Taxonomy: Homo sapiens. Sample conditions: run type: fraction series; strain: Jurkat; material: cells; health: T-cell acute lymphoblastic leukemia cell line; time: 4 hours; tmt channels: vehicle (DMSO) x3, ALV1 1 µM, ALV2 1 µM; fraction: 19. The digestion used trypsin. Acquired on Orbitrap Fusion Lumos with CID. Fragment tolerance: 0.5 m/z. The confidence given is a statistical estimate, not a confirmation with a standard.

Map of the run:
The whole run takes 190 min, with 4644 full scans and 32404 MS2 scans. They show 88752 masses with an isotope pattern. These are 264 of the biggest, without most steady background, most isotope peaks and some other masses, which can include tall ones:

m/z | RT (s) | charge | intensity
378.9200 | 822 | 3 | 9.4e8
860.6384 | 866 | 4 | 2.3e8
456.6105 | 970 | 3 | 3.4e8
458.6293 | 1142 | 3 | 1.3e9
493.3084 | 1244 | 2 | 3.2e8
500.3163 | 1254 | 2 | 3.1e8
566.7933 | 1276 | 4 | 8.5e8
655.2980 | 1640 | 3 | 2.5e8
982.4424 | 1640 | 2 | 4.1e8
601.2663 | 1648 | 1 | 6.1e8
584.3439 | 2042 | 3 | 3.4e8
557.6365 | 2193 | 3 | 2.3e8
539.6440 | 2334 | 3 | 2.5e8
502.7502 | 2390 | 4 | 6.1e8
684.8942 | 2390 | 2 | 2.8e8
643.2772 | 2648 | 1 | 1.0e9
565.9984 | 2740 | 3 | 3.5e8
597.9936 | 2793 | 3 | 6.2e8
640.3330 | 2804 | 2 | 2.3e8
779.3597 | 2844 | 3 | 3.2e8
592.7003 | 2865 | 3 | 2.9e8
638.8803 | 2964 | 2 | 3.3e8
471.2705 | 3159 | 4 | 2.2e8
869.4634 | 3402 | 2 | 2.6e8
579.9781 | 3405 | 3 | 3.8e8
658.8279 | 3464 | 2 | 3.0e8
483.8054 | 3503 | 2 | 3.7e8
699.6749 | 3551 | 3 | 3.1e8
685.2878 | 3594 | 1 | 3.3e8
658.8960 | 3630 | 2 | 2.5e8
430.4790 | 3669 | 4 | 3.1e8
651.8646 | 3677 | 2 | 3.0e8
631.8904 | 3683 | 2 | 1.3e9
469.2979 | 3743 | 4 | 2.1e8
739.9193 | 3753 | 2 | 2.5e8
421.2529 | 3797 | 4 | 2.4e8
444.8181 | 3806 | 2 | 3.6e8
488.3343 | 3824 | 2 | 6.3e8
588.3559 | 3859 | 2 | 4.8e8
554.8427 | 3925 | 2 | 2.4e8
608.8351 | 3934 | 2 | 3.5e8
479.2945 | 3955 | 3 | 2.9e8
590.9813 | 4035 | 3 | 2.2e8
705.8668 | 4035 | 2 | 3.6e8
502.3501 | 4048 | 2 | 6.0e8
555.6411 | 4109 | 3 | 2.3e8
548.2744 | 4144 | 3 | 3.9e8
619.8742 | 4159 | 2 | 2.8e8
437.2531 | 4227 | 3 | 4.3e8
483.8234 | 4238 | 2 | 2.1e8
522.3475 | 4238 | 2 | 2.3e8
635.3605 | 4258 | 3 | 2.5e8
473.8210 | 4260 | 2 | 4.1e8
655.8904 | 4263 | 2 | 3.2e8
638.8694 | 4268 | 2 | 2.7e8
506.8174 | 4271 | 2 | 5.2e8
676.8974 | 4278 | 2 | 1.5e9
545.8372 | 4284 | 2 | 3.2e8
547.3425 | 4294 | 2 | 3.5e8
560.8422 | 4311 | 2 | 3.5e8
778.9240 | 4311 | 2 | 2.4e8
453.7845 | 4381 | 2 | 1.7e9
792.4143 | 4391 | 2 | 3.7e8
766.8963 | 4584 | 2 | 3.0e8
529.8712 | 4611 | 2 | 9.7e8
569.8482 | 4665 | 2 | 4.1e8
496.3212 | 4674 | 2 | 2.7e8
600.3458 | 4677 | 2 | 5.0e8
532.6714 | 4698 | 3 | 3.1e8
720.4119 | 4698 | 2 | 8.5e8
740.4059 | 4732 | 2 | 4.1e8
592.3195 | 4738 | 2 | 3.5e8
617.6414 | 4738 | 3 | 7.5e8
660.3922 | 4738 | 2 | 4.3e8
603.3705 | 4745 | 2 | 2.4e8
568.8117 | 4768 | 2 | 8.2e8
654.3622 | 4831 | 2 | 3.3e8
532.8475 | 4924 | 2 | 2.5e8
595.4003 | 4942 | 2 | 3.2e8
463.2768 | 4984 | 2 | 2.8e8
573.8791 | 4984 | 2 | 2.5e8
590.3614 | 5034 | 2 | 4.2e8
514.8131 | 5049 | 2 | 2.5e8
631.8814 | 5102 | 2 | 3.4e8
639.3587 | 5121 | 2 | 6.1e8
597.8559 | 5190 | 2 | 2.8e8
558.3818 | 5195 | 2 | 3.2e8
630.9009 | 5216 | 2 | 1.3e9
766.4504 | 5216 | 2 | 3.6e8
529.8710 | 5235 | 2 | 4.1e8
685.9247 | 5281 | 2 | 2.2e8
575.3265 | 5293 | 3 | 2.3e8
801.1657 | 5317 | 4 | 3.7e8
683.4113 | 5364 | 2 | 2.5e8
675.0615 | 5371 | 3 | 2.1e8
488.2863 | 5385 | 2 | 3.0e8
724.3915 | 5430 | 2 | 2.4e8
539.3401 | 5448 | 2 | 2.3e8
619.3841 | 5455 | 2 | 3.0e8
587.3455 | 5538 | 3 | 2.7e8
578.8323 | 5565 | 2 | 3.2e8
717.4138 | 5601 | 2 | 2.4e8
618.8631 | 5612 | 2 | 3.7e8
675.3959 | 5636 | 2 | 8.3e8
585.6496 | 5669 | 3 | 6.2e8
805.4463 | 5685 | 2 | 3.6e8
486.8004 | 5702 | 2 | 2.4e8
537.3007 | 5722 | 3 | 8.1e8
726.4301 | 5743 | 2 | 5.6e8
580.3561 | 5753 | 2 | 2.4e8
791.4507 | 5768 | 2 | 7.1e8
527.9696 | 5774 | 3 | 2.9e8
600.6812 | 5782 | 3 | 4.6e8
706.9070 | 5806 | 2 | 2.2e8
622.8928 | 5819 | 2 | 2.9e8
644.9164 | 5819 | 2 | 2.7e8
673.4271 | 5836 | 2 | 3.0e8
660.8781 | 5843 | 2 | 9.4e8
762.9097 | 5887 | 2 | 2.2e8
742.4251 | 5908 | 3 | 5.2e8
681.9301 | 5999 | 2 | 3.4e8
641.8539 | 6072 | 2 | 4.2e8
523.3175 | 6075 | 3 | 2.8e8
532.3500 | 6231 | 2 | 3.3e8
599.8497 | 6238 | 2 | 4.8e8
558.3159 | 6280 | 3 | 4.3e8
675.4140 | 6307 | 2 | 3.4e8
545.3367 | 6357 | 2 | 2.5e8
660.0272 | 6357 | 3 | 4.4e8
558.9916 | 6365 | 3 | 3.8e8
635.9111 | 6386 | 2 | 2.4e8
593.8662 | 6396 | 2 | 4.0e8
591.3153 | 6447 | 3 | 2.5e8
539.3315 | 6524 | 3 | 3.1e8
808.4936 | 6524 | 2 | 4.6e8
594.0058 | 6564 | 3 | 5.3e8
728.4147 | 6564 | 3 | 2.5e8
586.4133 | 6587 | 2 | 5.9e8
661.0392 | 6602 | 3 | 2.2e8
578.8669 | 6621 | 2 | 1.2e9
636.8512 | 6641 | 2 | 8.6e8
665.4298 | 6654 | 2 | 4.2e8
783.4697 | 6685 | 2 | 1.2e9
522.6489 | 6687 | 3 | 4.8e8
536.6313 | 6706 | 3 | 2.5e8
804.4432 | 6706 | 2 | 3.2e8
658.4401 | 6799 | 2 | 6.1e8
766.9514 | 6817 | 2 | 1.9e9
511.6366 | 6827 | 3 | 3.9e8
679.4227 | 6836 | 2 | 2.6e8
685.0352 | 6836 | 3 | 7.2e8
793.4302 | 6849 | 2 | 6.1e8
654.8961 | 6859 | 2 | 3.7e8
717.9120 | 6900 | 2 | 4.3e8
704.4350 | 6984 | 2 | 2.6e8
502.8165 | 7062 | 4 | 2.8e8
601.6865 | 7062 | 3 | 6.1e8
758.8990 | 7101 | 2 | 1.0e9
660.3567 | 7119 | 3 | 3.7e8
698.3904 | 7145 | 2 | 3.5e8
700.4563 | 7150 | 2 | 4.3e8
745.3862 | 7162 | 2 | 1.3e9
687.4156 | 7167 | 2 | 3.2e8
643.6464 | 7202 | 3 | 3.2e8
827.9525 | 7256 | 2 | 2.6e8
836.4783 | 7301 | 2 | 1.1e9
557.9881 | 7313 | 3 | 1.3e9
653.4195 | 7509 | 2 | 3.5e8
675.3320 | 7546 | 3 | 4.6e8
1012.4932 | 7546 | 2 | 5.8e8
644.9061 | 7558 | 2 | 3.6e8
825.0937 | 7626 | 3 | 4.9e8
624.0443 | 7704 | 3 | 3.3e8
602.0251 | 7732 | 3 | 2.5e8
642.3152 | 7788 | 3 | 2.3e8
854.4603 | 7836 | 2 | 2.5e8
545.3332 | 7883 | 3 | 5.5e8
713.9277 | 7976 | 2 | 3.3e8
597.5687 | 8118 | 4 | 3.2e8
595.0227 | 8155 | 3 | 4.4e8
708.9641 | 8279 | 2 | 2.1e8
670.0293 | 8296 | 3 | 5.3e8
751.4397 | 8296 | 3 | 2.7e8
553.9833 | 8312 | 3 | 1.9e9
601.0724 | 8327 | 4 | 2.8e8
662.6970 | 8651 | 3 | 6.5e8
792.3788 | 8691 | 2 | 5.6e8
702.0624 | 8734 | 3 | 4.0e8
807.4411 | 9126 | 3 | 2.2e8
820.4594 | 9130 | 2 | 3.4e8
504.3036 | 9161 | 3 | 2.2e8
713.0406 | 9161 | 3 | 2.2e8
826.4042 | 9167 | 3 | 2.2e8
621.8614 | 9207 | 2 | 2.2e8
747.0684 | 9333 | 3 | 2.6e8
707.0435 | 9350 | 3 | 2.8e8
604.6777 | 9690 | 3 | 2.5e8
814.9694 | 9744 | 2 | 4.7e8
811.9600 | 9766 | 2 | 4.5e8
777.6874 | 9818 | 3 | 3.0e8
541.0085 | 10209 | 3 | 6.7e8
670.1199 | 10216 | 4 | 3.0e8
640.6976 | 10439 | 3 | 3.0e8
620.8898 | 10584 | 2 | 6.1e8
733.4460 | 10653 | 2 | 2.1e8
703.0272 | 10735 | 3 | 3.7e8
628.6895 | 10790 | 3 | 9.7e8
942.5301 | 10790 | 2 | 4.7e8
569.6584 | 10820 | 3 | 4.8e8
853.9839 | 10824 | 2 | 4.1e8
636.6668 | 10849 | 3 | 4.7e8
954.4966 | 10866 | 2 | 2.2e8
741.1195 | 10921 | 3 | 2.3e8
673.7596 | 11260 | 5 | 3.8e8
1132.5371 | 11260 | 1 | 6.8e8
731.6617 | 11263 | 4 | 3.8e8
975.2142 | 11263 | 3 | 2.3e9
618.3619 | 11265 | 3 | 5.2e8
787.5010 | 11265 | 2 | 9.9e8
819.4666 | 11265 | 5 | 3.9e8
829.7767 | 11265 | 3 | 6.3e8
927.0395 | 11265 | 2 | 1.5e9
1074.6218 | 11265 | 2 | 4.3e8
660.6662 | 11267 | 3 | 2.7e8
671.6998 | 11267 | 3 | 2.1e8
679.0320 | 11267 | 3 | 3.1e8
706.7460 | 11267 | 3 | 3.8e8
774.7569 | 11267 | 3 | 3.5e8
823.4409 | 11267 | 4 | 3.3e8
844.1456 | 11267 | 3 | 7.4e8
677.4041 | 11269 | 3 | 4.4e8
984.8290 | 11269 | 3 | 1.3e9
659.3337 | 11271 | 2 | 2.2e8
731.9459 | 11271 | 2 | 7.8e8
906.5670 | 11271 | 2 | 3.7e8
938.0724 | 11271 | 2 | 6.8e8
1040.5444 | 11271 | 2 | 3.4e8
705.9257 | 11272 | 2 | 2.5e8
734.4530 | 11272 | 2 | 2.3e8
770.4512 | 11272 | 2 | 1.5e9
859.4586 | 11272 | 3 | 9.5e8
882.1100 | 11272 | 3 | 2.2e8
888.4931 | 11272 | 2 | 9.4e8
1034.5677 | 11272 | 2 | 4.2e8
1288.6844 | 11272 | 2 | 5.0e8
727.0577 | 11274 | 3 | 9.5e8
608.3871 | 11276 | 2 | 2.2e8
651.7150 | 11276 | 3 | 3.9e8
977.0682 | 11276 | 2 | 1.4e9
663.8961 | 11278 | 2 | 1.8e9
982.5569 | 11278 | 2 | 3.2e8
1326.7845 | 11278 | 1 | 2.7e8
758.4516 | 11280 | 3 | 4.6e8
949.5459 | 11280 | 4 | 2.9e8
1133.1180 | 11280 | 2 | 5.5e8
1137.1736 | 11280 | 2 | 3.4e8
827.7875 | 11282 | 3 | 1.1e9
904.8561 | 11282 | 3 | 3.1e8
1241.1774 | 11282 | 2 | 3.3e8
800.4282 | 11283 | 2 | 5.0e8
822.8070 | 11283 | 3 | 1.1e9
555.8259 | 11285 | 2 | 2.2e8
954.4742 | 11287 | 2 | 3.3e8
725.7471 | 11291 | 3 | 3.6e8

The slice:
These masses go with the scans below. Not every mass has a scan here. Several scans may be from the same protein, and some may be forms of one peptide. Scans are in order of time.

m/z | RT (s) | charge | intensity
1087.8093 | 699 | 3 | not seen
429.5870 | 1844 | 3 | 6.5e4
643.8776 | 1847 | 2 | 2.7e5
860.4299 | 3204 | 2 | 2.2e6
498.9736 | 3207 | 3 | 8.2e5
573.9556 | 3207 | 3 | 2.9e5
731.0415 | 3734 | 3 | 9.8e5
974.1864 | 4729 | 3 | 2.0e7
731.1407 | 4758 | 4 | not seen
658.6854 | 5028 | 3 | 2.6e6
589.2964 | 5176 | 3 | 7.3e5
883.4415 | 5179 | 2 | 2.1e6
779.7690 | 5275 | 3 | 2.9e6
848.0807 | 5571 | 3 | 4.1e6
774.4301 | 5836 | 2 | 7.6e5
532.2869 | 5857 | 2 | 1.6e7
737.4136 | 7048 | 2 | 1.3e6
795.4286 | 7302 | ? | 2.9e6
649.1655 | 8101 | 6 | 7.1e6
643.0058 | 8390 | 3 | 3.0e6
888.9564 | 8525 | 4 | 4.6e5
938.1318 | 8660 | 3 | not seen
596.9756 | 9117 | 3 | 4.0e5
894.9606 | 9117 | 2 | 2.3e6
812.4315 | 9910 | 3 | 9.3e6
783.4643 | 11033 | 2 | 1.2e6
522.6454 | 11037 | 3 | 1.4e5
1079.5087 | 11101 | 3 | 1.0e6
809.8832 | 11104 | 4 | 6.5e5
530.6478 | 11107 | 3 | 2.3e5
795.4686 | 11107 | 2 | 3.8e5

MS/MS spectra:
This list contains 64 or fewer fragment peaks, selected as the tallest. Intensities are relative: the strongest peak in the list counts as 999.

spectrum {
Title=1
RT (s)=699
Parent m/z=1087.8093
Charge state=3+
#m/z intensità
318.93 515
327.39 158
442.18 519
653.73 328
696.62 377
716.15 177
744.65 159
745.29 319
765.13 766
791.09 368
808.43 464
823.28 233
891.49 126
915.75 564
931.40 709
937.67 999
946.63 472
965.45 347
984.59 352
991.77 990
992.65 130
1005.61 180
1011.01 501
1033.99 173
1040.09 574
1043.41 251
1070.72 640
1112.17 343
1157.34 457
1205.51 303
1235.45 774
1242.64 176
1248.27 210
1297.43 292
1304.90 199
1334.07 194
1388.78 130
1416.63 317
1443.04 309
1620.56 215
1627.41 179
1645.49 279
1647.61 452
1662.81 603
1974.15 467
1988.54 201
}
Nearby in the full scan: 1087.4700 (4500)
What it could be: unassigned

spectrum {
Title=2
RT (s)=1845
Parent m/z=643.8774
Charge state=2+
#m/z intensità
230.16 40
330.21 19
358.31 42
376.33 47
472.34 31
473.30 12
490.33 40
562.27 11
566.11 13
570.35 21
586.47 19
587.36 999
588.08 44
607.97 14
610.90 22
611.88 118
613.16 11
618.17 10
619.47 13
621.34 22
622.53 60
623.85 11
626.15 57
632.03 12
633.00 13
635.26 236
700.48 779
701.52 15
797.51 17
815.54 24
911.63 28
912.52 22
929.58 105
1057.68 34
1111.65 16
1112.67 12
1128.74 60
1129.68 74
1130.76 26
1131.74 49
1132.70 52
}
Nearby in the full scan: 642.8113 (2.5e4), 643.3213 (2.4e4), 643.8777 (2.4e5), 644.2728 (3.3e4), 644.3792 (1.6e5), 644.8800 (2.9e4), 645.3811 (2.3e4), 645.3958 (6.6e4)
What it could be:
- [TMT6plex]-QNDIPNK[TMT6plex], high, 99%
Annotation: 376.33 -> y1, 490.33 -> y2, 587.36 -> b3 or y3, 635.26 -> parent-H2O 2+, 700.48 -> y4, 701.52 -> y4 isotope, 815.54 -> y5, 929.58 -> y6

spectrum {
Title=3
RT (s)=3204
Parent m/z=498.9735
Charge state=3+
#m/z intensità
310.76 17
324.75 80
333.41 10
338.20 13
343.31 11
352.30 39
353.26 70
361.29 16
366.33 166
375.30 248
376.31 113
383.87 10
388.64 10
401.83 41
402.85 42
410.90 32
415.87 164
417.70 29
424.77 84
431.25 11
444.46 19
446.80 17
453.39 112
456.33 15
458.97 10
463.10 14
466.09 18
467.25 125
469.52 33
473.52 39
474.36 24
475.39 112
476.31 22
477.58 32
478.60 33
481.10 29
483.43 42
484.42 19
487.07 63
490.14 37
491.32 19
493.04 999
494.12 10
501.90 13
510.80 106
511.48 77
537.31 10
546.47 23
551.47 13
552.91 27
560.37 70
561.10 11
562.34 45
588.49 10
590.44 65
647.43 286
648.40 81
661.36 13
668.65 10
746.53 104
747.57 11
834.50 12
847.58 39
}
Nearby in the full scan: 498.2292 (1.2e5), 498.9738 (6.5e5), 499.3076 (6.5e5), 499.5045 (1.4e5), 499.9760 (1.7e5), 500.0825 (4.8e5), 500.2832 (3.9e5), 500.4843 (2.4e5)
What it could be:
- [TMT6plex]-LPAHTVGDVK[TMT6plex], high, 99%
Annotation: 366.33 -> b5-H2O 2+, 375.30 -> b5 2+, 376.31 -> y1, 453.39 -> b7 2+, 475.39 -> y2, 476.31 -> y2 isotope, 483.43 -> a3, 510.80 -> b8 2+, 511.48 -> b3, 560.37 -> b9 2+, 590.44 -> y3, 647.43 -> y4, 746.53 -> y5, 747.57 -> y5 isotope, 847.58 -> y6

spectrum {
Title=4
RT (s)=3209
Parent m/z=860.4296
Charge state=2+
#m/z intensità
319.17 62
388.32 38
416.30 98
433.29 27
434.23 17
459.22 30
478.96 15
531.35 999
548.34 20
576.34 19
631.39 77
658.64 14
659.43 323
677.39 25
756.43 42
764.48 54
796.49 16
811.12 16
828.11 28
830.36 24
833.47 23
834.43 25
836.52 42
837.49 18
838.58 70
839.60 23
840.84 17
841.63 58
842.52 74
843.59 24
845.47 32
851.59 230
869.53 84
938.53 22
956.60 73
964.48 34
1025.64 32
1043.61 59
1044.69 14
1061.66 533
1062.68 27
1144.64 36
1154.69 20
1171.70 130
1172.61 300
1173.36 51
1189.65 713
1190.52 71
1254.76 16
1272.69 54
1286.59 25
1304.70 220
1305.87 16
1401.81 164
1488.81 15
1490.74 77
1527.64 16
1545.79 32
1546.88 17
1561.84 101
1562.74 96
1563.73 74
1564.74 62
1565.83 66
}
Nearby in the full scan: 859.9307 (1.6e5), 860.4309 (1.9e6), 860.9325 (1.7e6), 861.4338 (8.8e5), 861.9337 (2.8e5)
What it could be:
- [TMT6plex]-WDQPISSTQESGR, high, 99%
Annotation: 319.17 -> y3, 388.32 -> a1, 416.30 -> b1, 531.35 -> b2, 576.34 -> y5, 631.39 -> a3, 659.43 -> b3, 677.39 -> y6, 756.43 -> b4, 764.48 -> y7, 833.47 -> y8-H2O, 834.43 -> y8-NH3, 841.63 -> a5, 869.53 -> b5, 938.53 -> b6-H2O, 956.60 -> b6, 964.48 -> y9, 1025.64 -> b7-H2O, 1061.66 -> y10, 1062.68 -> y10 isotope, 1144.64 -> b8, 1171.70 -> y11-H2O, 1172.61 -> y11-NH3, 1189.65 -> y11, 1190.52 -> y11 isotope, 1254.76 -> b9-H2O, 1272.69 -> b9, 1286.59 -> y12-H2O, 1304.70 -> y12, 1305.87 -> y12 isotope, 1401.81 -> b10, 1488.81 -> b11, 1545.79 -> b12, 1546.88 -> b12 isotope

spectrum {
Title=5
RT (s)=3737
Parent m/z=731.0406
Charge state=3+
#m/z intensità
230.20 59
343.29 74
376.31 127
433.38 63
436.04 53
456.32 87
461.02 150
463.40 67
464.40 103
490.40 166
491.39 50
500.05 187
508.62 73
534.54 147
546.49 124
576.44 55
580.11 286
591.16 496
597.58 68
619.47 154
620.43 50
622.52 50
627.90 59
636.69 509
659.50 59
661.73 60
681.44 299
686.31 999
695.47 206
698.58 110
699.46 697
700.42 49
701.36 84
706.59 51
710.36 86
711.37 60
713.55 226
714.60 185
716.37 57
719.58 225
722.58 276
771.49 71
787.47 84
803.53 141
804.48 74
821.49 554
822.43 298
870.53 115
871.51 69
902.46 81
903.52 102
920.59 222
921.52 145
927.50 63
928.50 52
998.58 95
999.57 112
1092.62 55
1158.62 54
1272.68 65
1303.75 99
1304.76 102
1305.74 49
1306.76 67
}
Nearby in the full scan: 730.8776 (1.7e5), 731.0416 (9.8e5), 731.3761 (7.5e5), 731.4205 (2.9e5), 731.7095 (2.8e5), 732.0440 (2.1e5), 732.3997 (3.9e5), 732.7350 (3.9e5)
What it could be:
- [TMT6plex]-DPNSQVGAC[Carbamidomethyl]IVN[Deamidated]SENK[TMT6plex], fairly high, 90%
- [TMT6plex]-DPNSQVGAC[Carbamidomethyl]IVNSEN[Deamidated]K[TMT6plex], very low, 5%
The doubt is over which residue is modified.
Annotation for the first candidate: 376.31 -> y1, 461.02 -> y6 2+, 464.40 -> b7 2+, 490.40 -> y2, 491.39 -> y2 isotope, 500.05 -> b8 2+, 580.11 -> b9 2+, 597.58 -> y8 2+, 619.47 -> y3, 620.43 -> y3 isotope, 636.69 -> b10 2+, 686.31 -> b11 2+, 706.59 -> y4, 771.49 -> b5, 803.53 -> y5-H2O, 821.49 -> y5, 822.43 -> y5 isotope, 870.53 -> b6, 871.51 -> b6 isotope, 902.46 -> y6-H2O, 903.52 -> y6-NH3, 920.59 -> y6, 921.52 -> y6 isotope, 927.50 -> b7, 998.58 -> b8, 1158.62 -> b9, 1303.75 -> y10-H2O

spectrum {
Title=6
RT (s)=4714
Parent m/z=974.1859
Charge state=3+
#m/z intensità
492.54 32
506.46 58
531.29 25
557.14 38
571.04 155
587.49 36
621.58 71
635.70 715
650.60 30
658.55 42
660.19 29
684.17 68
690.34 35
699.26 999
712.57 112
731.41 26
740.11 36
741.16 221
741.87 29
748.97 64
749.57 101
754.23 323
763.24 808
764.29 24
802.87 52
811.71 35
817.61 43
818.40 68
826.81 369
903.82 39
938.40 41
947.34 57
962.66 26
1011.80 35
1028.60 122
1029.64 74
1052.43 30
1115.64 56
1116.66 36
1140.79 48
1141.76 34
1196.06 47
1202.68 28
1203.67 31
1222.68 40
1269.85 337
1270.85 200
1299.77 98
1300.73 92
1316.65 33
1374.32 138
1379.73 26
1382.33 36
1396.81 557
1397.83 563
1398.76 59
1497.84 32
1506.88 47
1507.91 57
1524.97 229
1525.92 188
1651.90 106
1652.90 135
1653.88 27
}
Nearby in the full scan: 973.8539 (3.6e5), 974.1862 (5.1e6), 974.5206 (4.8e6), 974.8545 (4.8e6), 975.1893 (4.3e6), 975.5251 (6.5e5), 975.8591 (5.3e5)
What it could be:
- [TMT6plex]-K[TMT6plex]APAGQEEPGTPPSSPLSAEQLDR, high, 99%
Annotation: 506.46 -> b6 2+, 531.29 -> y4, 571.04 -> b7 2+, 587.49 -> b1, 635.70 -> b8 2+, 650.60 -> y12 2+, 658.55 -> b2, 684.17 -> b9 2+, 699.26 -> y13 2+, 712.57 -> b10 2+, 731.41 -> y6, 749.57 -> y14 2+, 763.24 -> b11 2+, 811.71 -> b12 2+, 826.81 -> y16 2+, 903.82 -> b14 2+, 1011.80 -> b6, 1028.60 -> y9, 1029.64 -> y9 isotope, 1115.64 -> y10, 1116.66 -> y10 isotope, 1140.79 -> b7, 1141.76 -> b7 isotope, 1202.68 -> y11, 1269.85 -> b8, 1270.85 -> b8 isotope, 1299.77 -> y12, 1300.73 -> y12 isotope, 1379.73 -> y13-NH3, 1396.81 -> y13, 1397.83 -> y13 isotope, 1497.84 -> y14, 1506.88 -> b11-H2O, 1507.91 -> b11-NH3, 1524.97 -> b11, 1525.92 -> b11 isotope, 1651.90 -> y16, 1652.90 -> y16 isotope

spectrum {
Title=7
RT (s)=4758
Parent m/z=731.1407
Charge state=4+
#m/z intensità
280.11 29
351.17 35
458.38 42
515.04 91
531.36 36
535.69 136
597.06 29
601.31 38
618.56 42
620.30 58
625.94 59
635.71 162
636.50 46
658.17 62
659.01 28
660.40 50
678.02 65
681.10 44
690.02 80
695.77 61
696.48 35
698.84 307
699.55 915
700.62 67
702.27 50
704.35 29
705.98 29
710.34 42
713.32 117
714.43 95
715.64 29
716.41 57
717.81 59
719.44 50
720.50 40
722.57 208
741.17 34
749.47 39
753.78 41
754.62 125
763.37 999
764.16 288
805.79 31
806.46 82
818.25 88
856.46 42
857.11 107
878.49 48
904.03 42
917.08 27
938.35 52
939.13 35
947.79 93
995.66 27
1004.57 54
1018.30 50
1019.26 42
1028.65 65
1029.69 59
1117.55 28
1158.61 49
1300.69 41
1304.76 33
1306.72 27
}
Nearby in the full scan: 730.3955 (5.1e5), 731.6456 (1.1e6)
What it could be:
- [TMT6plex]-K[TMT6plex]APAGQEEPGTPPSSPLSAEQLDR with an M+1 precursor, low, 60%
- [TMT6plex]-K[TMT6plex]APAGQ[Deamidated]EEPGTPPSSPLSAEQLDR, very low, 25%
- something else, very low, 15%
The 1 Da shift has two readings: isotope or deamidation.
Annotation for the first candidate: 515.04 -> y9 2+, 531.36 -> y4, 635.71 -> b8 2+, 660.40 -> y5, 690.02 -> y13-H2O 2+, 698.84 -> y13 2+, 713.32 -> y6-H2O, 749.47 -> y14 2+, 763.37 -> b11 2+, 818.25 -> y7, 995.66 -> b16 2+

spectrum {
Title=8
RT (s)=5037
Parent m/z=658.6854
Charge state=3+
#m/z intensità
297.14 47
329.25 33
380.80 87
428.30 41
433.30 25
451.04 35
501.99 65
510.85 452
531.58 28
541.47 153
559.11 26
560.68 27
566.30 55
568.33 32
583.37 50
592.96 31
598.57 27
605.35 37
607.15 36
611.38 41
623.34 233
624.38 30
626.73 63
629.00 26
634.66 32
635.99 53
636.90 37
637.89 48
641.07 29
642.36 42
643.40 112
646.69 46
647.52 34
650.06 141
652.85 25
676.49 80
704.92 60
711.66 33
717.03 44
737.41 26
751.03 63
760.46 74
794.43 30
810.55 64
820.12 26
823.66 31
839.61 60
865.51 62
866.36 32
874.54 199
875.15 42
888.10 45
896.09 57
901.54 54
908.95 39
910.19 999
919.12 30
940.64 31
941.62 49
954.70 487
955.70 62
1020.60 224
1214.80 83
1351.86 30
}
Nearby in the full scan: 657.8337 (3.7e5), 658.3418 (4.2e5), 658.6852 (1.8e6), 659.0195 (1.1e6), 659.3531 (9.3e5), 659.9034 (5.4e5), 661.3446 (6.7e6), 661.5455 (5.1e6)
What it could be:
- [TMT6plex]-VVILGQDPYHGPNQAH, high, 99%
Annotation: 329.25 -> b1, 380.80 -> y7 2+, 428.30 -> b2, 510.85 -> y9 2+, 541.47 -> b3, 566.30 -> y5, 568.33 -> y10 2+, 605.35 -> y6-H2O, 623.34 -> y6, 624.38 -> y6 isotope, 676.49 -> b10 2+, 711.66 -> b5, 760.46 -> y7, 810.55 -> b13 2+, 823.66 -> y15 2+, 839.61 -> b6, 874.54 -> b14 2+, 910.19 -> b15 2+, 954.70 -> b7, 955.70 -> b7 isotope, 1020.60 -> y9, 1214.80 -> b9, 1351.86 -> b10

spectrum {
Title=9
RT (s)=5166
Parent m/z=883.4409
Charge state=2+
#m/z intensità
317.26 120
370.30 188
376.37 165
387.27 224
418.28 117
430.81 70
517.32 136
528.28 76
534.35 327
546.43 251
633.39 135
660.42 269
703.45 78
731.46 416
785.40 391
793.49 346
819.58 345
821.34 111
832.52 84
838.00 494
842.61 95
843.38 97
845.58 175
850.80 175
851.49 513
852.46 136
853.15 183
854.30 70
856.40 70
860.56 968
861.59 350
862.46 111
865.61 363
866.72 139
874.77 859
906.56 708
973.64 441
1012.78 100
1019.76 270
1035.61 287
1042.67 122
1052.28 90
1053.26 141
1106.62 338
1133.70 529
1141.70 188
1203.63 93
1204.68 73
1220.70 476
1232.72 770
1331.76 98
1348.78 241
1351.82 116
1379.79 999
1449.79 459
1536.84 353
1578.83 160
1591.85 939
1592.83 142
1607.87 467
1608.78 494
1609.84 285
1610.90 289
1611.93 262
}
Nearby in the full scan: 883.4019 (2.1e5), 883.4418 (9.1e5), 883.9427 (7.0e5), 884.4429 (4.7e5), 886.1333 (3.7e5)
What it could be:
- [TMT6plex]-STQNAELC[Carbamidomethyl]VFPDR, high, 99%
Annotation: 317.26 -> b1, 370.30 -> y3-NH3, 387.27 -> y3, 418.28 -> b2, 430.81 -> b6 2+, 517.32 -> y4-NH3, 528.28 -> b3-H2O, 534.35 -> y4, 546.43 -> b3, 633.39 -> y5, 660.42 -> b4, 703.45 -> a5, 731.46 -> b5, 793.49 -> y6, 832.52 -> a6, 842.61 -> b6-H2O, 860.56 -> b6, 861.59 -> b6 isotope, 874.77 -> parent-H2O 2+, 906.56 -> y7, 973.64 -> b7, 1035.61 -> y8, 1106.62 -> y9, 1133.70 -> b8, 1203.63 -> y10-NH3, 1220.70 -> y10, 1232.72 -> b9, 1331.76 -> y11-NH3, 1348.78 -> y11, 1351.82 -> a10, 1379.79 -> b10, 1449.79 -> y12, 1591.85 -> b12, 1592.83 -> b12 isotope

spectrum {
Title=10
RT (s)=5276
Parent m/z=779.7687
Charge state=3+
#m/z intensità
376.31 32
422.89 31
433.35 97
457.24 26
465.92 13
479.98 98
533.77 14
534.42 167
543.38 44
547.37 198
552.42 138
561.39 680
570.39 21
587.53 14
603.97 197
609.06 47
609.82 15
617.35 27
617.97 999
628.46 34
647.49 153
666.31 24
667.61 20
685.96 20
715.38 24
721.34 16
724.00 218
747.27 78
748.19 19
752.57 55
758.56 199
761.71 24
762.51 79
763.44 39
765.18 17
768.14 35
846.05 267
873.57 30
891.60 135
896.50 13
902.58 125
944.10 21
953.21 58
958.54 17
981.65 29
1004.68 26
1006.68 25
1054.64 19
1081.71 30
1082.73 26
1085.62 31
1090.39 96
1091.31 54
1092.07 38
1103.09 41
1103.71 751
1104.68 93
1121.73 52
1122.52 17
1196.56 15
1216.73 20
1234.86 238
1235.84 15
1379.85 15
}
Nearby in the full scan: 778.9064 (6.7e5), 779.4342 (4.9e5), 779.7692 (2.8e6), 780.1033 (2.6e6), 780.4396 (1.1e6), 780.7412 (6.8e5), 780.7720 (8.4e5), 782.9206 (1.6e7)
What it could be:
- [TMT6plex]-K[TMT6plex]QENYIPDEDLTGK[TMT6plex], high, 99%
Annotation: 376.31 -> y1, 422.89 -> b3 2+, 433.35 -> y2, 479.98 -> b4 2+, 534.42 -> y3, 543.38 -> y8-H2O 2+, 552.42 -> y8 2+, 561.39 -> b5 2+, 587.53 -> b1, 609.06 -> y9 2+, 617.97 -> b6 2+, 647.49 -> y4, 724.00 -> b8 2+, 762.51 -> y5, 763.44 -> y5 isotope, 846.05 -> b10 2+, 873.57 -> y6-H2O, 891.60 -> y6, 902.58 -> b11 2+, 944.10 -> b12-H2O 2+, 953.21 -> b12 2+, 981.65 -> b13 2+, 1006.68 -> y7, 1085.62 -> y8-H2O, 1103.71 -> y8 or b5-H2O, 1121.73 -> b5, 1216.73 -> y9, 1234.86 -> b6, 1235.84 -> b6 isotope, 1379.85 -> y10

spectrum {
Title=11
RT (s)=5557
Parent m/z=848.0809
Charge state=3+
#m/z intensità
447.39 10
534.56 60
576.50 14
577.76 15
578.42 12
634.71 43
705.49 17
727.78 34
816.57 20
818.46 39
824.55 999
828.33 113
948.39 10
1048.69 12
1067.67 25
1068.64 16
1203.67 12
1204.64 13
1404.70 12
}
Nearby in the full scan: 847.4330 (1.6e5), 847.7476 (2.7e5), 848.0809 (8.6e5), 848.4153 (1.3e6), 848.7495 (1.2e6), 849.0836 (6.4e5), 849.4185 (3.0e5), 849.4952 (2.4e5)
What it could be:
- [TMT6plex]-FSC[Carbamidomethyl]WYDADLSPAGHEEAK[TMT6plex] with an M+1 precursor, medium, 80%
- something else, very low, 20%
Annotation: 447.39 -> y2, 534.56 -> y8 2+, 634.71 -> y10 2+, 705.49 -> y4, 727.78 -> y12 2+, 824.55 -> y5-H2O, 1067.67 -> y8, 1068.64 -> y8 isotope

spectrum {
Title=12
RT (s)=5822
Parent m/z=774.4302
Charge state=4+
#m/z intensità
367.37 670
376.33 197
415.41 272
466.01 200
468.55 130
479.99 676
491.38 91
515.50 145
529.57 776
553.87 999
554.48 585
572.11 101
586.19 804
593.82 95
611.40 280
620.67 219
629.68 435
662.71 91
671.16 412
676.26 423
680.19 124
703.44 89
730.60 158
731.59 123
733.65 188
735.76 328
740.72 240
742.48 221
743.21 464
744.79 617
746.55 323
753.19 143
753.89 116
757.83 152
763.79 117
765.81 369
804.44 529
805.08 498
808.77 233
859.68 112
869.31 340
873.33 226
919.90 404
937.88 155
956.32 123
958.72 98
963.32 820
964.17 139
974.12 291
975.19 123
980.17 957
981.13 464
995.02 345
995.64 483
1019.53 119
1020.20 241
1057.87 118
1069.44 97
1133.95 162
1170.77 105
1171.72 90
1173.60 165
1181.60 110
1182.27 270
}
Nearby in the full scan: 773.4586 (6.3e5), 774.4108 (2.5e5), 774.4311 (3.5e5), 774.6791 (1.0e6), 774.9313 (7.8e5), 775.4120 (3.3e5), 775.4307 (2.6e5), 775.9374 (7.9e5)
What it could be:
- [TMT6plex]-K[TMT6plex]LEEVLSTEGAEEN[Deamidated]GNSDK[TMT6plex]K[TMT6plex], fairly high, 95%
Annotation: 367.37 -> y2 2+, 376.33 -> y1, 415.41 -> b3 2+, 468.55 -> y4 2+, 479.99 -> b4 2+, 529.57 -> b5 2+, 553.87 -> y6 2+, 586.19 -> b6 2+, 611.40 -> y7 2+, 629.68 -> b7 2+, 680.19 -> b8 2+ or y15 3+, 733.65 -> y2, 804.44 -> y11 2+, 808.77 -> b11 2+, 869.31 -> y12 2+, 873.33 -> b12 2+, 919.90 -> y13 2+, 937.88 -> b13 2+, 958.72 -> b4, 963.32 -> y14 2+, 995.02 -> b14 2+, 1019.53 -> y15 2+, 1069.44 -> y16 2+, 1133.95 -> y17 2+, 1170.77 -> b6, 1171.72 -> b6 isotope, 1181.60 -> b18 2+

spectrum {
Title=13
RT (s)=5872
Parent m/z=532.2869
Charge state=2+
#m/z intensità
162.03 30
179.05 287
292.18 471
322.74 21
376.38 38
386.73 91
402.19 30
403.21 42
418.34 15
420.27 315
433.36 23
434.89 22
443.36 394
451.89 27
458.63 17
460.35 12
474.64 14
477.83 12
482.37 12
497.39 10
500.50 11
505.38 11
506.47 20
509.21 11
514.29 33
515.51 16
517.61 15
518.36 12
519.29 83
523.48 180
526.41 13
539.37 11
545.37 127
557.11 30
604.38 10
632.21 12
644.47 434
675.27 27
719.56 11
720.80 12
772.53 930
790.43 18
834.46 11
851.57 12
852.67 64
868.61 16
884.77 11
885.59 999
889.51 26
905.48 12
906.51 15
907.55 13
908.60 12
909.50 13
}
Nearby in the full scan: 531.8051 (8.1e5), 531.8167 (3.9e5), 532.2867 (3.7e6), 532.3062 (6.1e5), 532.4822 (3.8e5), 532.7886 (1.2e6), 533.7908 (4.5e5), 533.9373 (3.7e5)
What it could be:
- [TMT6plex]-DSIVQLC[Carbamidomethyl], high, 99%
Annotation: 162.03 -> y1-NH3, 179.05 -> y1, 292.18 -> y2, 402.19 -> y3-H2O, 403.21 -> y3-NH3, 420.27 -> y3, 519.29 -> y4, 523.48 -> parent-H2O 2+, 545.37 -> b3, 644.47 -> b4, 772.53 -> b5, 885.59 -> b6

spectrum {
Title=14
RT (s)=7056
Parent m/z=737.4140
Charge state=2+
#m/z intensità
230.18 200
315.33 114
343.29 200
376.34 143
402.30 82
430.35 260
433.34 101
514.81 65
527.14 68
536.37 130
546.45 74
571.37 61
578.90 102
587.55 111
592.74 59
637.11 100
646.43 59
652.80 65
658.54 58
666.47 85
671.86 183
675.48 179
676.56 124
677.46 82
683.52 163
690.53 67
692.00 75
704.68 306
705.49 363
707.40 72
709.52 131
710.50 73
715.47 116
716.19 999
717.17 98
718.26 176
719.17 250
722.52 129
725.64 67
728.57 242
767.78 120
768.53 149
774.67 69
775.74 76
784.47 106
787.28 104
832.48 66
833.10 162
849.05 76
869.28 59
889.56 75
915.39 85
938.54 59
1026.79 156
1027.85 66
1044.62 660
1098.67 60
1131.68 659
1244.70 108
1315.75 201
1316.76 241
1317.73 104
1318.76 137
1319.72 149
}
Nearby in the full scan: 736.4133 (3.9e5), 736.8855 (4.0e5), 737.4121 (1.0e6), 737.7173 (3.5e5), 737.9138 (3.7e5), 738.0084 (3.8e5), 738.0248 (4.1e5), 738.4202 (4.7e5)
What it could be:
- [TMT6plex]-ISPYTFC[Carbamidomethyl]K[TMT6plex], high, 99%
Annotation: 315.33 -> a1, 343.29 -> b1, 376.34 -> y1, 402.30 -> a2, 430.35 -> b2, 536.37 -> y2, 666.47 -> y3-NH3, 683.52 -> y3, 690.53 -> b4, 728.57 -> parent-H2O 2+, 784.47 -> y4, 938.54 -> b6, 1044.62 -> y6, 1098.67 -> b7, 1131.68 -> y7

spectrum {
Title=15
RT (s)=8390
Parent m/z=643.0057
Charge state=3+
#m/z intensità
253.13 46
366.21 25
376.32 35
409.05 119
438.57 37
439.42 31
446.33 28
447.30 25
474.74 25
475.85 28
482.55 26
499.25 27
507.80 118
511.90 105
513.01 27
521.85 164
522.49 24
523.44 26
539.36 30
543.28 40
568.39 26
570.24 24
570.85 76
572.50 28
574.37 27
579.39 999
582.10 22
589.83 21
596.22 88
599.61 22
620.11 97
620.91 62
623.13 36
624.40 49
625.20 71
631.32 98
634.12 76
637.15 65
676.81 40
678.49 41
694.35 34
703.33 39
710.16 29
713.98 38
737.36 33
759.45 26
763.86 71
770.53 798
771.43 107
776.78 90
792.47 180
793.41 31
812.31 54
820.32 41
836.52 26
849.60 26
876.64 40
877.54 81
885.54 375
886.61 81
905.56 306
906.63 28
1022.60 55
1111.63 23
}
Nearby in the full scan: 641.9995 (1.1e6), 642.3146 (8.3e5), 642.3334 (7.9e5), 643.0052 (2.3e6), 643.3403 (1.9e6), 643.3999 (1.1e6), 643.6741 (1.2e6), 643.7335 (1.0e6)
What it could be:
- [TMT6plex]-DFWNLHDPTALNVR, high, 99%
Annotation: 511.90 -> y9 2+, 521.85 -> b6 2+, 568.39 -> y10 2+, 572.50 -> y5, 579.39 -> b7 2+, 713.98 -> b10 2+, 770.53 -> y7 or b11 2+, 792.47 -> b4, 793.41 -> b4 isotope, 885.54 -> y8, 886.61 -> y8 isotope, 905.56 -> b5, 906.63 -> b5 isotope, 1022.60 -> y9

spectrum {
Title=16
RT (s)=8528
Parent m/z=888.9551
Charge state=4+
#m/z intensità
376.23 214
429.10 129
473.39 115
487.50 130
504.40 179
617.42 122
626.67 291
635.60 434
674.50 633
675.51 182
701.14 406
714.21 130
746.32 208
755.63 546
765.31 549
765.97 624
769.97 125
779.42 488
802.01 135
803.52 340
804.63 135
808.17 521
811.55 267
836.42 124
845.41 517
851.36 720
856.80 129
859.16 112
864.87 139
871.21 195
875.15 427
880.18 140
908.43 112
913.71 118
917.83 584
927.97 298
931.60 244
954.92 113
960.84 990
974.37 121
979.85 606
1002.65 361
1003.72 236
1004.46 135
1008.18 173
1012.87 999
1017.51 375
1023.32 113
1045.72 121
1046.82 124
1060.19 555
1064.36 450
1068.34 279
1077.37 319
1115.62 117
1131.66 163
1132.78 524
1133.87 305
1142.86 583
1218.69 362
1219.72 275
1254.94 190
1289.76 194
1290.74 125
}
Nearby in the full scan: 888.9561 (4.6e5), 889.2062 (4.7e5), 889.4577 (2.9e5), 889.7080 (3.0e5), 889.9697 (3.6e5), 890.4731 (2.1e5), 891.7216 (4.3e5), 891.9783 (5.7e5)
What it could be:
- [TMT6plex]-SVGPLQYASHMEPQVC[Carbamidomethyl]LHASEAQEGLQK[TMT6plex], high, 99%
Annotation: 376.23 -> y1, 473.39 -> b3, 504.40 -> y2, 617.42 -> y3, 635.60 -> b10 2+, 674.50 -> y4, 675.51 -> y4 isotope, 701.14 -> b11 2+, 714.21 -> y11 2+, 755.63 -> b18 3+, 779.42 -> b19 3+, 803.52 -> y5, 804.63 -> y5 isotope, 808.17 -> b20 3+ or y19 3+, 811.55 -> b6, 851.36 -> b21 3+, 875.15 -> b22 3+, 917.83 -> b23 3+, 931.60 -> y6, 960.84 -> b24 3+, 979.85 -> b25 3+, 1002.65 -> y7, 1003.72 -> y7 isotope, 1012.87 -> y16 2+, 1017.51 -> b26 3+, 1045.72 -> b8, 1046.82 -> y26 3+, 1060.19 -> b27 3+, 1064.36 -> b17 2+, 1077.37 -> y17 2+, 1115.62 -> b9-NH3, 1131.66 -> y8, 1132.78 -> b18 2+, 1142.86 -> y18 2+, 1218.69 -> y9, 1219.72 -> y9 isotope, 1254.94 -> y20 2+, 1289.76 -> y10, 1290.74 -> y10 isotope

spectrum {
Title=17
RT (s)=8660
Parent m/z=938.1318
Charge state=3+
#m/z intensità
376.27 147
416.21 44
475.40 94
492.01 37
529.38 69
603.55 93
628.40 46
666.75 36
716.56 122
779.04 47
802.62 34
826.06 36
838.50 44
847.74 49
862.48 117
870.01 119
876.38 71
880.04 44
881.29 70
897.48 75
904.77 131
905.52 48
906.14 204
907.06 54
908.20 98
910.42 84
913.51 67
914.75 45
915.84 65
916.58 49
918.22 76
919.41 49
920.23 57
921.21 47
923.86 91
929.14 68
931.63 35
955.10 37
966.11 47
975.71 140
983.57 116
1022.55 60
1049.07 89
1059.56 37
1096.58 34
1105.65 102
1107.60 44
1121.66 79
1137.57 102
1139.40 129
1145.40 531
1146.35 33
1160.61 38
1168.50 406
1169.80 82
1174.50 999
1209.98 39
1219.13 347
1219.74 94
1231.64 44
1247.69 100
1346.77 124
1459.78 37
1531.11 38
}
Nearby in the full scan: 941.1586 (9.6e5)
What it could be:
- [TMT6plex]-SEESSIC[Carbamidomethyl]DPSSENSVAGMLQVK[TMT6plex], fairly high, 90%
Annotation: 376.27 -> y1, 475.40 -> y2, 603.55 -> y3, 716.56 -> y4, 838.50 -> y14 2+, 847.74 -> y5, 862.48 -> b6, 870.01 -> b14 2+, 904.77 -> y6, 910.42 -> b15-H2O 2+, 955.10 -> b16 2+, 975.71 -> y7, 983.57 -> b17 2+, 1022.55 -> b7, 1049.07 -> b18 2+, 1096.58 -> b19-H2O 2+, 1105.65 -> b19 2+, 1137.57 -> b8, 1160.61 -> b20-H2O 2+, 1169.80 -> b20 2+, 1219.13 -> b21 2+

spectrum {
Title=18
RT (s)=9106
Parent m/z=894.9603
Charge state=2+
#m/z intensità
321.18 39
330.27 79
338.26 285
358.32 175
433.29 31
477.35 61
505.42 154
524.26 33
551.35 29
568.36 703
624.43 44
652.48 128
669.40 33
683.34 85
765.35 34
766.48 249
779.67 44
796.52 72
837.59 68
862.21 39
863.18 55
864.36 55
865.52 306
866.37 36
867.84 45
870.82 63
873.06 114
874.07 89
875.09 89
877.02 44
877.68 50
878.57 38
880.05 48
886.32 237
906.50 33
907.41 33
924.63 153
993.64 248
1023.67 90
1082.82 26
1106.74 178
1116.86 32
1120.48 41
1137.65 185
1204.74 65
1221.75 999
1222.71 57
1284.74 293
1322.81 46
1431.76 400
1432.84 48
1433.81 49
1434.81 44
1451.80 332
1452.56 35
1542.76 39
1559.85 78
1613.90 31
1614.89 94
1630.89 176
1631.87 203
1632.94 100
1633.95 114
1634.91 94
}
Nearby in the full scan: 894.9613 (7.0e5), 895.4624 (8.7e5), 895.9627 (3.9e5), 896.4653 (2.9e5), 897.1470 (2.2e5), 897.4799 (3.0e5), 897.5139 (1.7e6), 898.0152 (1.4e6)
What it could be:
- [TMT6plex]-QFFNVQLDTEYR, high, 99%
Annotation: 321.18 -> y2-NH3, 330.27 -> a1, 338.26 -> y2, 358.32 -> b1, 477.35 -> a2, 505.42 -> b2, 551.35 -> y4-NH3, 568.36 -> y4, 624.43 -> a3, 652.48 -> b3, 683.34 -> y5, 766.48 -> b4, 796.52 -> y6, 837.59 -> a5, 865.52 -> b5, 866.37 -> b5 isotope, 886.32 -> parent-H2O 2+, 906.50 -> y7-H2O, 907.41 -> y7-NH3, 924.63 -> y7, 993.64 -> b6, 1023.67 -> y8, 1106.74 -> b7, 1137.65 -> y9, 1204.74 -> b8-NH3, 1221.75 -> b8, 1222.71 -> b8 isotope, 1284.74 -> y10, 1322.81 -> b9, 1431.76 -> y11, 1432.84 -> y11 isotope, 1433.81 -> b10-H2O, 1451.80 -> b10, 1614.89 -> b11

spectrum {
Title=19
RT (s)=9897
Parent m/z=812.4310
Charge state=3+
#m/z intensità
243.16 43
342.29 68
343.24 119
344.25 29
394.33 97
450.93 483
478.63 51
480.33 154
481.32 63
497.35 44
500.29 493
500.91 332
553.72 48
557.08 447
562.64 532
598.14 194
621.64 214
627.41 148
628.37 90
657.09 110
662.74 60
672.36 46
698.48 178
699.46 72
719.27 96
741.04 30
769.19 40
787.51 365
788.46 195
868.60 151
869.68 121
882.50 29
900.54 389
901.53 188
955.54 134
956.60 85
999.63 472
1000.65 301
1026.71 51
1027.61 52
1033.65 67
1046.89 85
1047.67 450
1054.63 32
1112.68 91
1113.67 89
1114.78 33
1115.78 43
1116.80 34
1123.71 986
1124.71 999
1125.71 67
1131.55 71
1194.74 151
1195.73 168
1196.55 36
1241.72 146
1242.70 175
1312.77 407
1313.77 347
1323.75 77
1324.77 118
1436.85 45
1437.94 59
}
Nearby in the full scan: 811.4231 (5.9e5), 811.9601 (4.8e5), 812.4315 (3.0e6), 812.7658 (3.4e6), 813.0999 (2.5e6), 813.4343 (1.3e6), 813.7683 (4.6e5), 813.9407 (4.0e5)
What it could be:
- [TMT6plex]-DTPEDIVLEAPASGLAFHPAR, high, 99%
Annotation: 343.24 -> y3, 394.33 -> b5 2+, 450.93 -> b6 2+, 480.33 -> y4, 481.32 -> y4 isotope, 557.08 -> b8 2+, 562.64 -> y11 2+, 598.14 -> y12 2+, 621.64 -> b9 2+, 627.41 -> y5, 657.09 -> b10 2+, 672.36 -> b4, 698.48 -> y6, 699.46 -> y6 isotope, 719.27 -> y14 2+, 741.04 -> b12 2+, 787.51 -> b5, 788.46 -> b5 isotope, 868.60 -> y8, 900.54 -> b6, 901.53 -> b6 isotope, 955.54 -> y9, 956.60 -> y9 isotope, 999.63 -> b7, 1000.65 -> b7 isotope, 1026.71 -> y10, 1112.68 -> b8, 1123.71 -> y11, 1194.74 -> y12, 1241.72 -> b9, 1312.77 -> b10, 1313.77 -> b10 isotope, 1323.75 -> y13, 1436.85 -> y14

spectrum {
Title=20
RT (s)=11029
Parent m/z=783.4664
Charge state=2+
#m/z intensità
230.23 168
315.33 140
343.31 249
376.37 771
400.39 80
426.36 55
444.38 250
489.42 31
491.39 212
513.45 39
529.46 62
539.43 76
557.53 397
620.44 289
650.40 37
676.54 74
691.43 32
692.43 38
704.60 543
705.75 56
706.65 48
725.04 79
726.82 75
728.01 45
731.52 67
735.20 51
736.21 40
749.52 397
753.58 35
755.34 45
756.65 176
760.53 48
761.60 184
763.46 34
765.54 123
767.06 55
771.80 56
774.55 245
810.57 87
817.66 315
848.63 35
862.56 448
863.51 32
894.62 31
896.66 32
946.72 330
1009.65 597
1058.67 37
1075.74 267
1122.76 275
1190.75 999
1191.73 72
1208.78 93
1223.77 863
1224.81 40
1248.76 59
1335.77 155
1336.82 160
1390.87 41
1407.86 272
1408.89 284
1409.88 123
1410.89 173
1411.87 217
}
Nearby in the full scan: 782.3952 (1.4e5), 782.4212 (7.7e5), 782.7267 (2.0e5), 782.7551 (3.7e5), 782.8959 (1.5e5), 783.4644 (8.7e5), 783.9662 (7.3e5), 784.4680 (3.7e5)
What it could be:
- [TMT6plex]-ITLFLEEDK[TMT6plex], high, 99%
Annotation: 315.33 -> a1, 343.31 -> b1, 376.37 -> y1, 426.36 -> b2-H2O, 444.38 -> b2, 491.39 -> y2, 529.46 -> a3, 539.43 -> b3-H2O, 557.53 -> b3, 620.44 -> y3, 676.54 -> a4, 704.60 -> b4, 705.75 -> b4 isotope, 731.52 -> y4-H2O, 749.52 -> y4, 774.55 -> parent-H2O 2+, 817.66 -> b5, 862.56 -> y5, 863.51 -> y5 isotope, 946.72 -> b6, 1009.65 -> y6, 1058.67 -> b7-NH3, 1075.74 -> b7, 1122.76 -> y7, 1190.75 -> b8, 1191.73 -> b8 isotope, 1223.77 -> y8, 1224.81 -> y8 isotope

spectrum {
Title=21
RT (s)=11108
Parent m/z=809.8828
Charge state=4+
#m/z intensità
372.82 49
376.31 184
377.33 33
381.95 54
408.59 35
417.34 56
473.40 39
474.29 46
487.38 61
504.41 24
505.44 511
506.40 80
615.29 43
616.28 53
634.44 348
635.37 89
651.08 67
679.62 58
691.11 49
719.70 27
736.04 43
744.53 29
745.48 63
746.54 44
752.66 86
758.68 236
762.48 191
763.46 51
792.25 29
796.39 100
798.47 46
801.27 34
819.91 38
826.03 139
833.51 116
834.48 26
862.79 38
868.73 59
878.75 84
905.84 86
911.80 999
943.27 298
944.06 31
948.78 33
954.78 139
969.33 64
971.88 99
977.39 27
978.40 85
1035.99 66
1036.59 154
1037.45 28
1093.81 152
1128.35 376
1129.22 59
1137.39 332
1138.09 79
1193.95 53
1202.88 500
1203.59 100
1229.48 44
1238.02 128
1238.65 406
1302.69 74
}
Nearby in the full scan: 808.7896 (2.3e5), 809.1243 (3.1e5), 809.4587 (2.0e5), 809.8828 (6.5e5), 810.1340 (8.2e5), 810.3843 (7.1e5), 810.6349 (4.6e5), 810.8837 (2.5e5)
What it could be:
- [TMT6plex]-TWSTDDFFAGLREEGEDSMAQEEK[TMT6plex], high, 99%
Annotation: 376.31 -> y1, 377.33 -> y1 isotope, 381.95 -> y4 2+, 417.34 -> y5 2+, 487.38 -> y2-H2O, 505.44 -> y2, 506.40 -> y2 isotope, 634.44 -> y3, 635.37 -> y3 isotope, 744.53 -> y4-H2O, 745.48 -> y4-NH3, 762.48 -> y4, 763.46 -> y4 isotope, 833.51 -> y5, 834.48 -> y5 isotope, 878.75 -> b13 2+ or y21 3+, 943.27 -> b14 2+, 971.88 -> b15 2+, 1035.99 -> b16 2+, 1093.81 -> b17 2+, 1128.35 -> b18-H2O 2+, 1137.39 -> b18 2+, 1202.88 -> b19 2+, 1238.02 -> b20 2+

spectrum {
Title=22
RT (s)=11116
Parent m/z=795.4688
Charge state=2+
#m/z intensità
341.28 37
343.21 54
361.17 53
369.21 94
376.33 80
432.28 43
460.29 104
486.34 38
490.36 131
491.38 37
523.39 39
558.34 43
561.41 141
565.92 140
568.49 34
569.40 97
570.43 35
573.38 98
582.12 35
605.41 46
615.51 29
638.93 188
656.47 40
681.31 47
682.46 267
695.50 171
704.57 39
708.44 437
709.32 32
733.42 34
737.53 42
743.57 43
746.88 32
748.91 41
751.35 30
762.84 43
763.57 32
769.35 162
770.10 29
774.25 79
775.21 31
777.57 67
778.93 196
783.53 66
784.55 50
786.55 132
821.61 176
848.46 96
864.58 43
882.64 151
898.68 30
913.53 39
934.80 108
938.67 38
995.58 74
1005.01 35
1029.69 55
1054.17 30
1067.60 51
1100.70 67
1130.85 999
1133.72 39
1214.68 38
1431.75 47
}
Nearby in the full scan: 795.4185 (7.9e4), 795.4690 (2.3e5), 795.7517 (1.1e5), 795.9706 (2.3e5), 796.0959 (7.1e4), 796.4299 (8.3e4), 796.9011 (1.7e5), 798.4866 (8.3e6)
What it could be:
- LSC[Carbamidomethyl]VPVLIFANK[TMT6plex], high, 99%
Annotation: 343.21 -> b3-H2O, 361.17 -> b3, 376.33 -> y1, 432.28 -> a4, 460.29 -> b4, 490.36 -> y2, 491.38 -> y2 isotope, 561.41 -> y3, 565.92 -> y8 2+, 615.51 -> y9 2+, 656.47 -> b6, 695.50 -> y10 2+, 708.44 -> y4, 709.32 -> y4 isotope, 769.35 -> b7, 786.55 -> parent-H2O 2+, 821.61 -> y5, 864.58 -> b8-H2O, 882.64 -> b8, 934.80 -> y6, 1029.69 -> b9, 1100.70 -> b10, 1130.85 -> y8, 1214.68 -> b11

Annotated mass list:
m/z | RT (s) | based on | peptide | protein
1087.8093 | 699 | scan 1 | no label | -
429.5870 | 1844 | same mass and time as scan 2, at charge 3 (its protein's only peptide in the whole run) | [TMT6plex]-QNDIPNK[TMT6plex] | NEDD4 (rests on one peptide)
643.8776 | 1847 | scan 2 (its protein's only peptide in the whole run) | [TMT6plex]-QNDIPNK[TMT6plex] | NEDD4 (rests on one peptide)
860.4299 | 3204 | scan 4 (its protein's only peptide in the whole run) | [TMT6plex]-WDQPISSTQESGR | C6orf47 (rests on one peptide)
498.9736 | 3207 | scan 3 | [TMT6plex]-LPAHTVGDVK[TMT6plex] | GRN
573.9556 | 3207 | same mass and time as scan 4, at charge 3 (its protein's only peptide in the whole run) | [TMT6plex]-WDQPISSTQESGR | C6orf47 (rests on one peptide)
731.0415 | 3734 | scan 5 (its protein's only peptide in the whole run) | [TMT6plex]-DPNSQVGAC[Carbamidomethyl]IVN[Deamidated]SENK[TMT6plex] (site uncertain) | DCTD (rests on one peptide)
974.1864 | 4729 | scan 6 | [TMT6plex]-K[TMT6plex]APAGQEEPGTPPSSPLSAEQLDR | UNG
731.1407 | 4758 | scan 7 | [TMT6plex]-K[TMT6plex]APAGQEEPGTPPSSPLSAEQLDR with an M+1 precursor (uncertain) | UNG
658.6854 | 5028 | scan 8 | [TMT6plex]-VVILGQDPYHGPNQAH | UNG
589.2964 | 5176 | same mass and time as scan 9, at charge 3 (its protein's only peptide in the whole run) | [TMT6plex]-STQNAELC[Carbamidomethyl]VFPDR | SLX4IP (rests on one peptide)
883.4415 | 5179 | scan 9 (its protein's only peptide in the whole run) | [TMT6plex]-STQNAELC[Carbamidomethyl]VFPDR | SLX4IP (rests on one peptide)
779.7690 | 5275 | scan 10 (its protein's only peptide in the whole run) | [TMT6plex]-K[TMT6plex]QENYIPDEDLTGK[TMT6plex] | ZFYVE9 (rests on one peptide)
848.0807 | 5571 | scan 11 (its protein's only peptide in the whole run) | [TMT6plex]-FSC[Carbamidomethyl]WYDADLSPAGHEEAK[TMT6plex] with an M+1 precursor (uncertain) | PGAM4, if the peptide is right (rests on one peptide)
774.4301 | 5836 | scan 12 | [TMT6plex]-K[TMT6plex]LEEVLSTEGAEEN[Deamidated]GNSDK[TMT6plex]K[TMT6plex] | PPM1G
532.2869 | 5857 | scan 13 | [TMT6plex]-DSIVQLC[Carbamidomethyl] | PRKAR1A
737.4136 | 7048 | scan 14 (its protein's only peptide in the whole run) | [TMT6plex]-ISPYTFC[Carbamidomethyl]K[TMT6plex] | GUCY1B1 (rests on one peptide)
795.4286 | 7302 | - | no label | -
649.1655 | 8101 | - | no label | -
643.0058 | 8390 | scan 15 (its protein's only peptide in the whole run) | [TMT6plex]-DFWNLHDPTALNVR | CASKIN2 (rests on one peptide)
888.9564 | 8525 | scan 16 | [TMT6plex]-SVGPLQYASHMEPQVC[Carbamidomethyl]LHASEAQEGLQK[TMT6plex] | VMA22
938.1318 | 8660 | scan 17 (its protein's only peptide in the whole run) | [TMT6plex]-SEESSIC[Carbamidomethyl]DPSSENSVAGMLQVK[TMT6plex] | LCORL (rests on one peptide)
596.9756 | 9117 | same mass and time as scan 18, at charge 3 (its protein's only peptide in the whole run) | [TMT6plex]-QFFNVQLDTEYR | STARD7 (rests on one peptide)
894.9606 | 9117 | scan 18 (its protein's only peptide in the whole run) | [TMT6plex]-QFFNVQLDTEYR | STARD7 (rests on one peptide)
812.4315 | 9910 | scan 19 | [TMT6plex]-DTPEDIVLEAPASGLAFHPAR | WDR55
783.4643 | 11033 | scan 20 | [TMT6plex]-ITLFLEEDK[TMT6plex] | ANLN
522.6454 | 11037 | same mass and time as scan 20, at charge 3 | [TMT6plex]-ITLFLEEDK[TMT6plex] | ANLN
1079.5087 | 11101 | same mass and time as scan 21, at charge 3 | [TMT6plex]-TWSTDDFFAGLREEGEDSMAQEEK[TMT6plex] | WDR55
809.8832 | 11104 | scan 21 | [TMT6plex]-TWSTDDFFAGLREEGEDSMAQEEK[TMT6plex] | WDR55
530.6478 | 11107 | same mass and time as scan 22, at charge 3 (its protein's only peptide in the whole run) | LSC[Carbamidomethyl]VPVLIFANK[TMT6plex] | ARL3 (rests on one peptide)
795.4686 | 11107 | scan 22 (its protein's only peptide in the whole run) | LSC[Carbamidomethyl]VPVLIFANK[TMT6plex] | ARL3 (rests on one peptide)

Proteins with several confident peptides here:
- Scans 6, 7 and 8: 2 peptides of Uracil-DNA glycosylase (UNG, P13051). These scans cover residues 50-73 and 148-163 of its 313 residues.
- Scans 19 and 21: 2 peptides of WD repeat-containing protein 55 (WDR55, Q9H6Y2). These scans cover residues 30-50 and 352-375 of its 383 residues.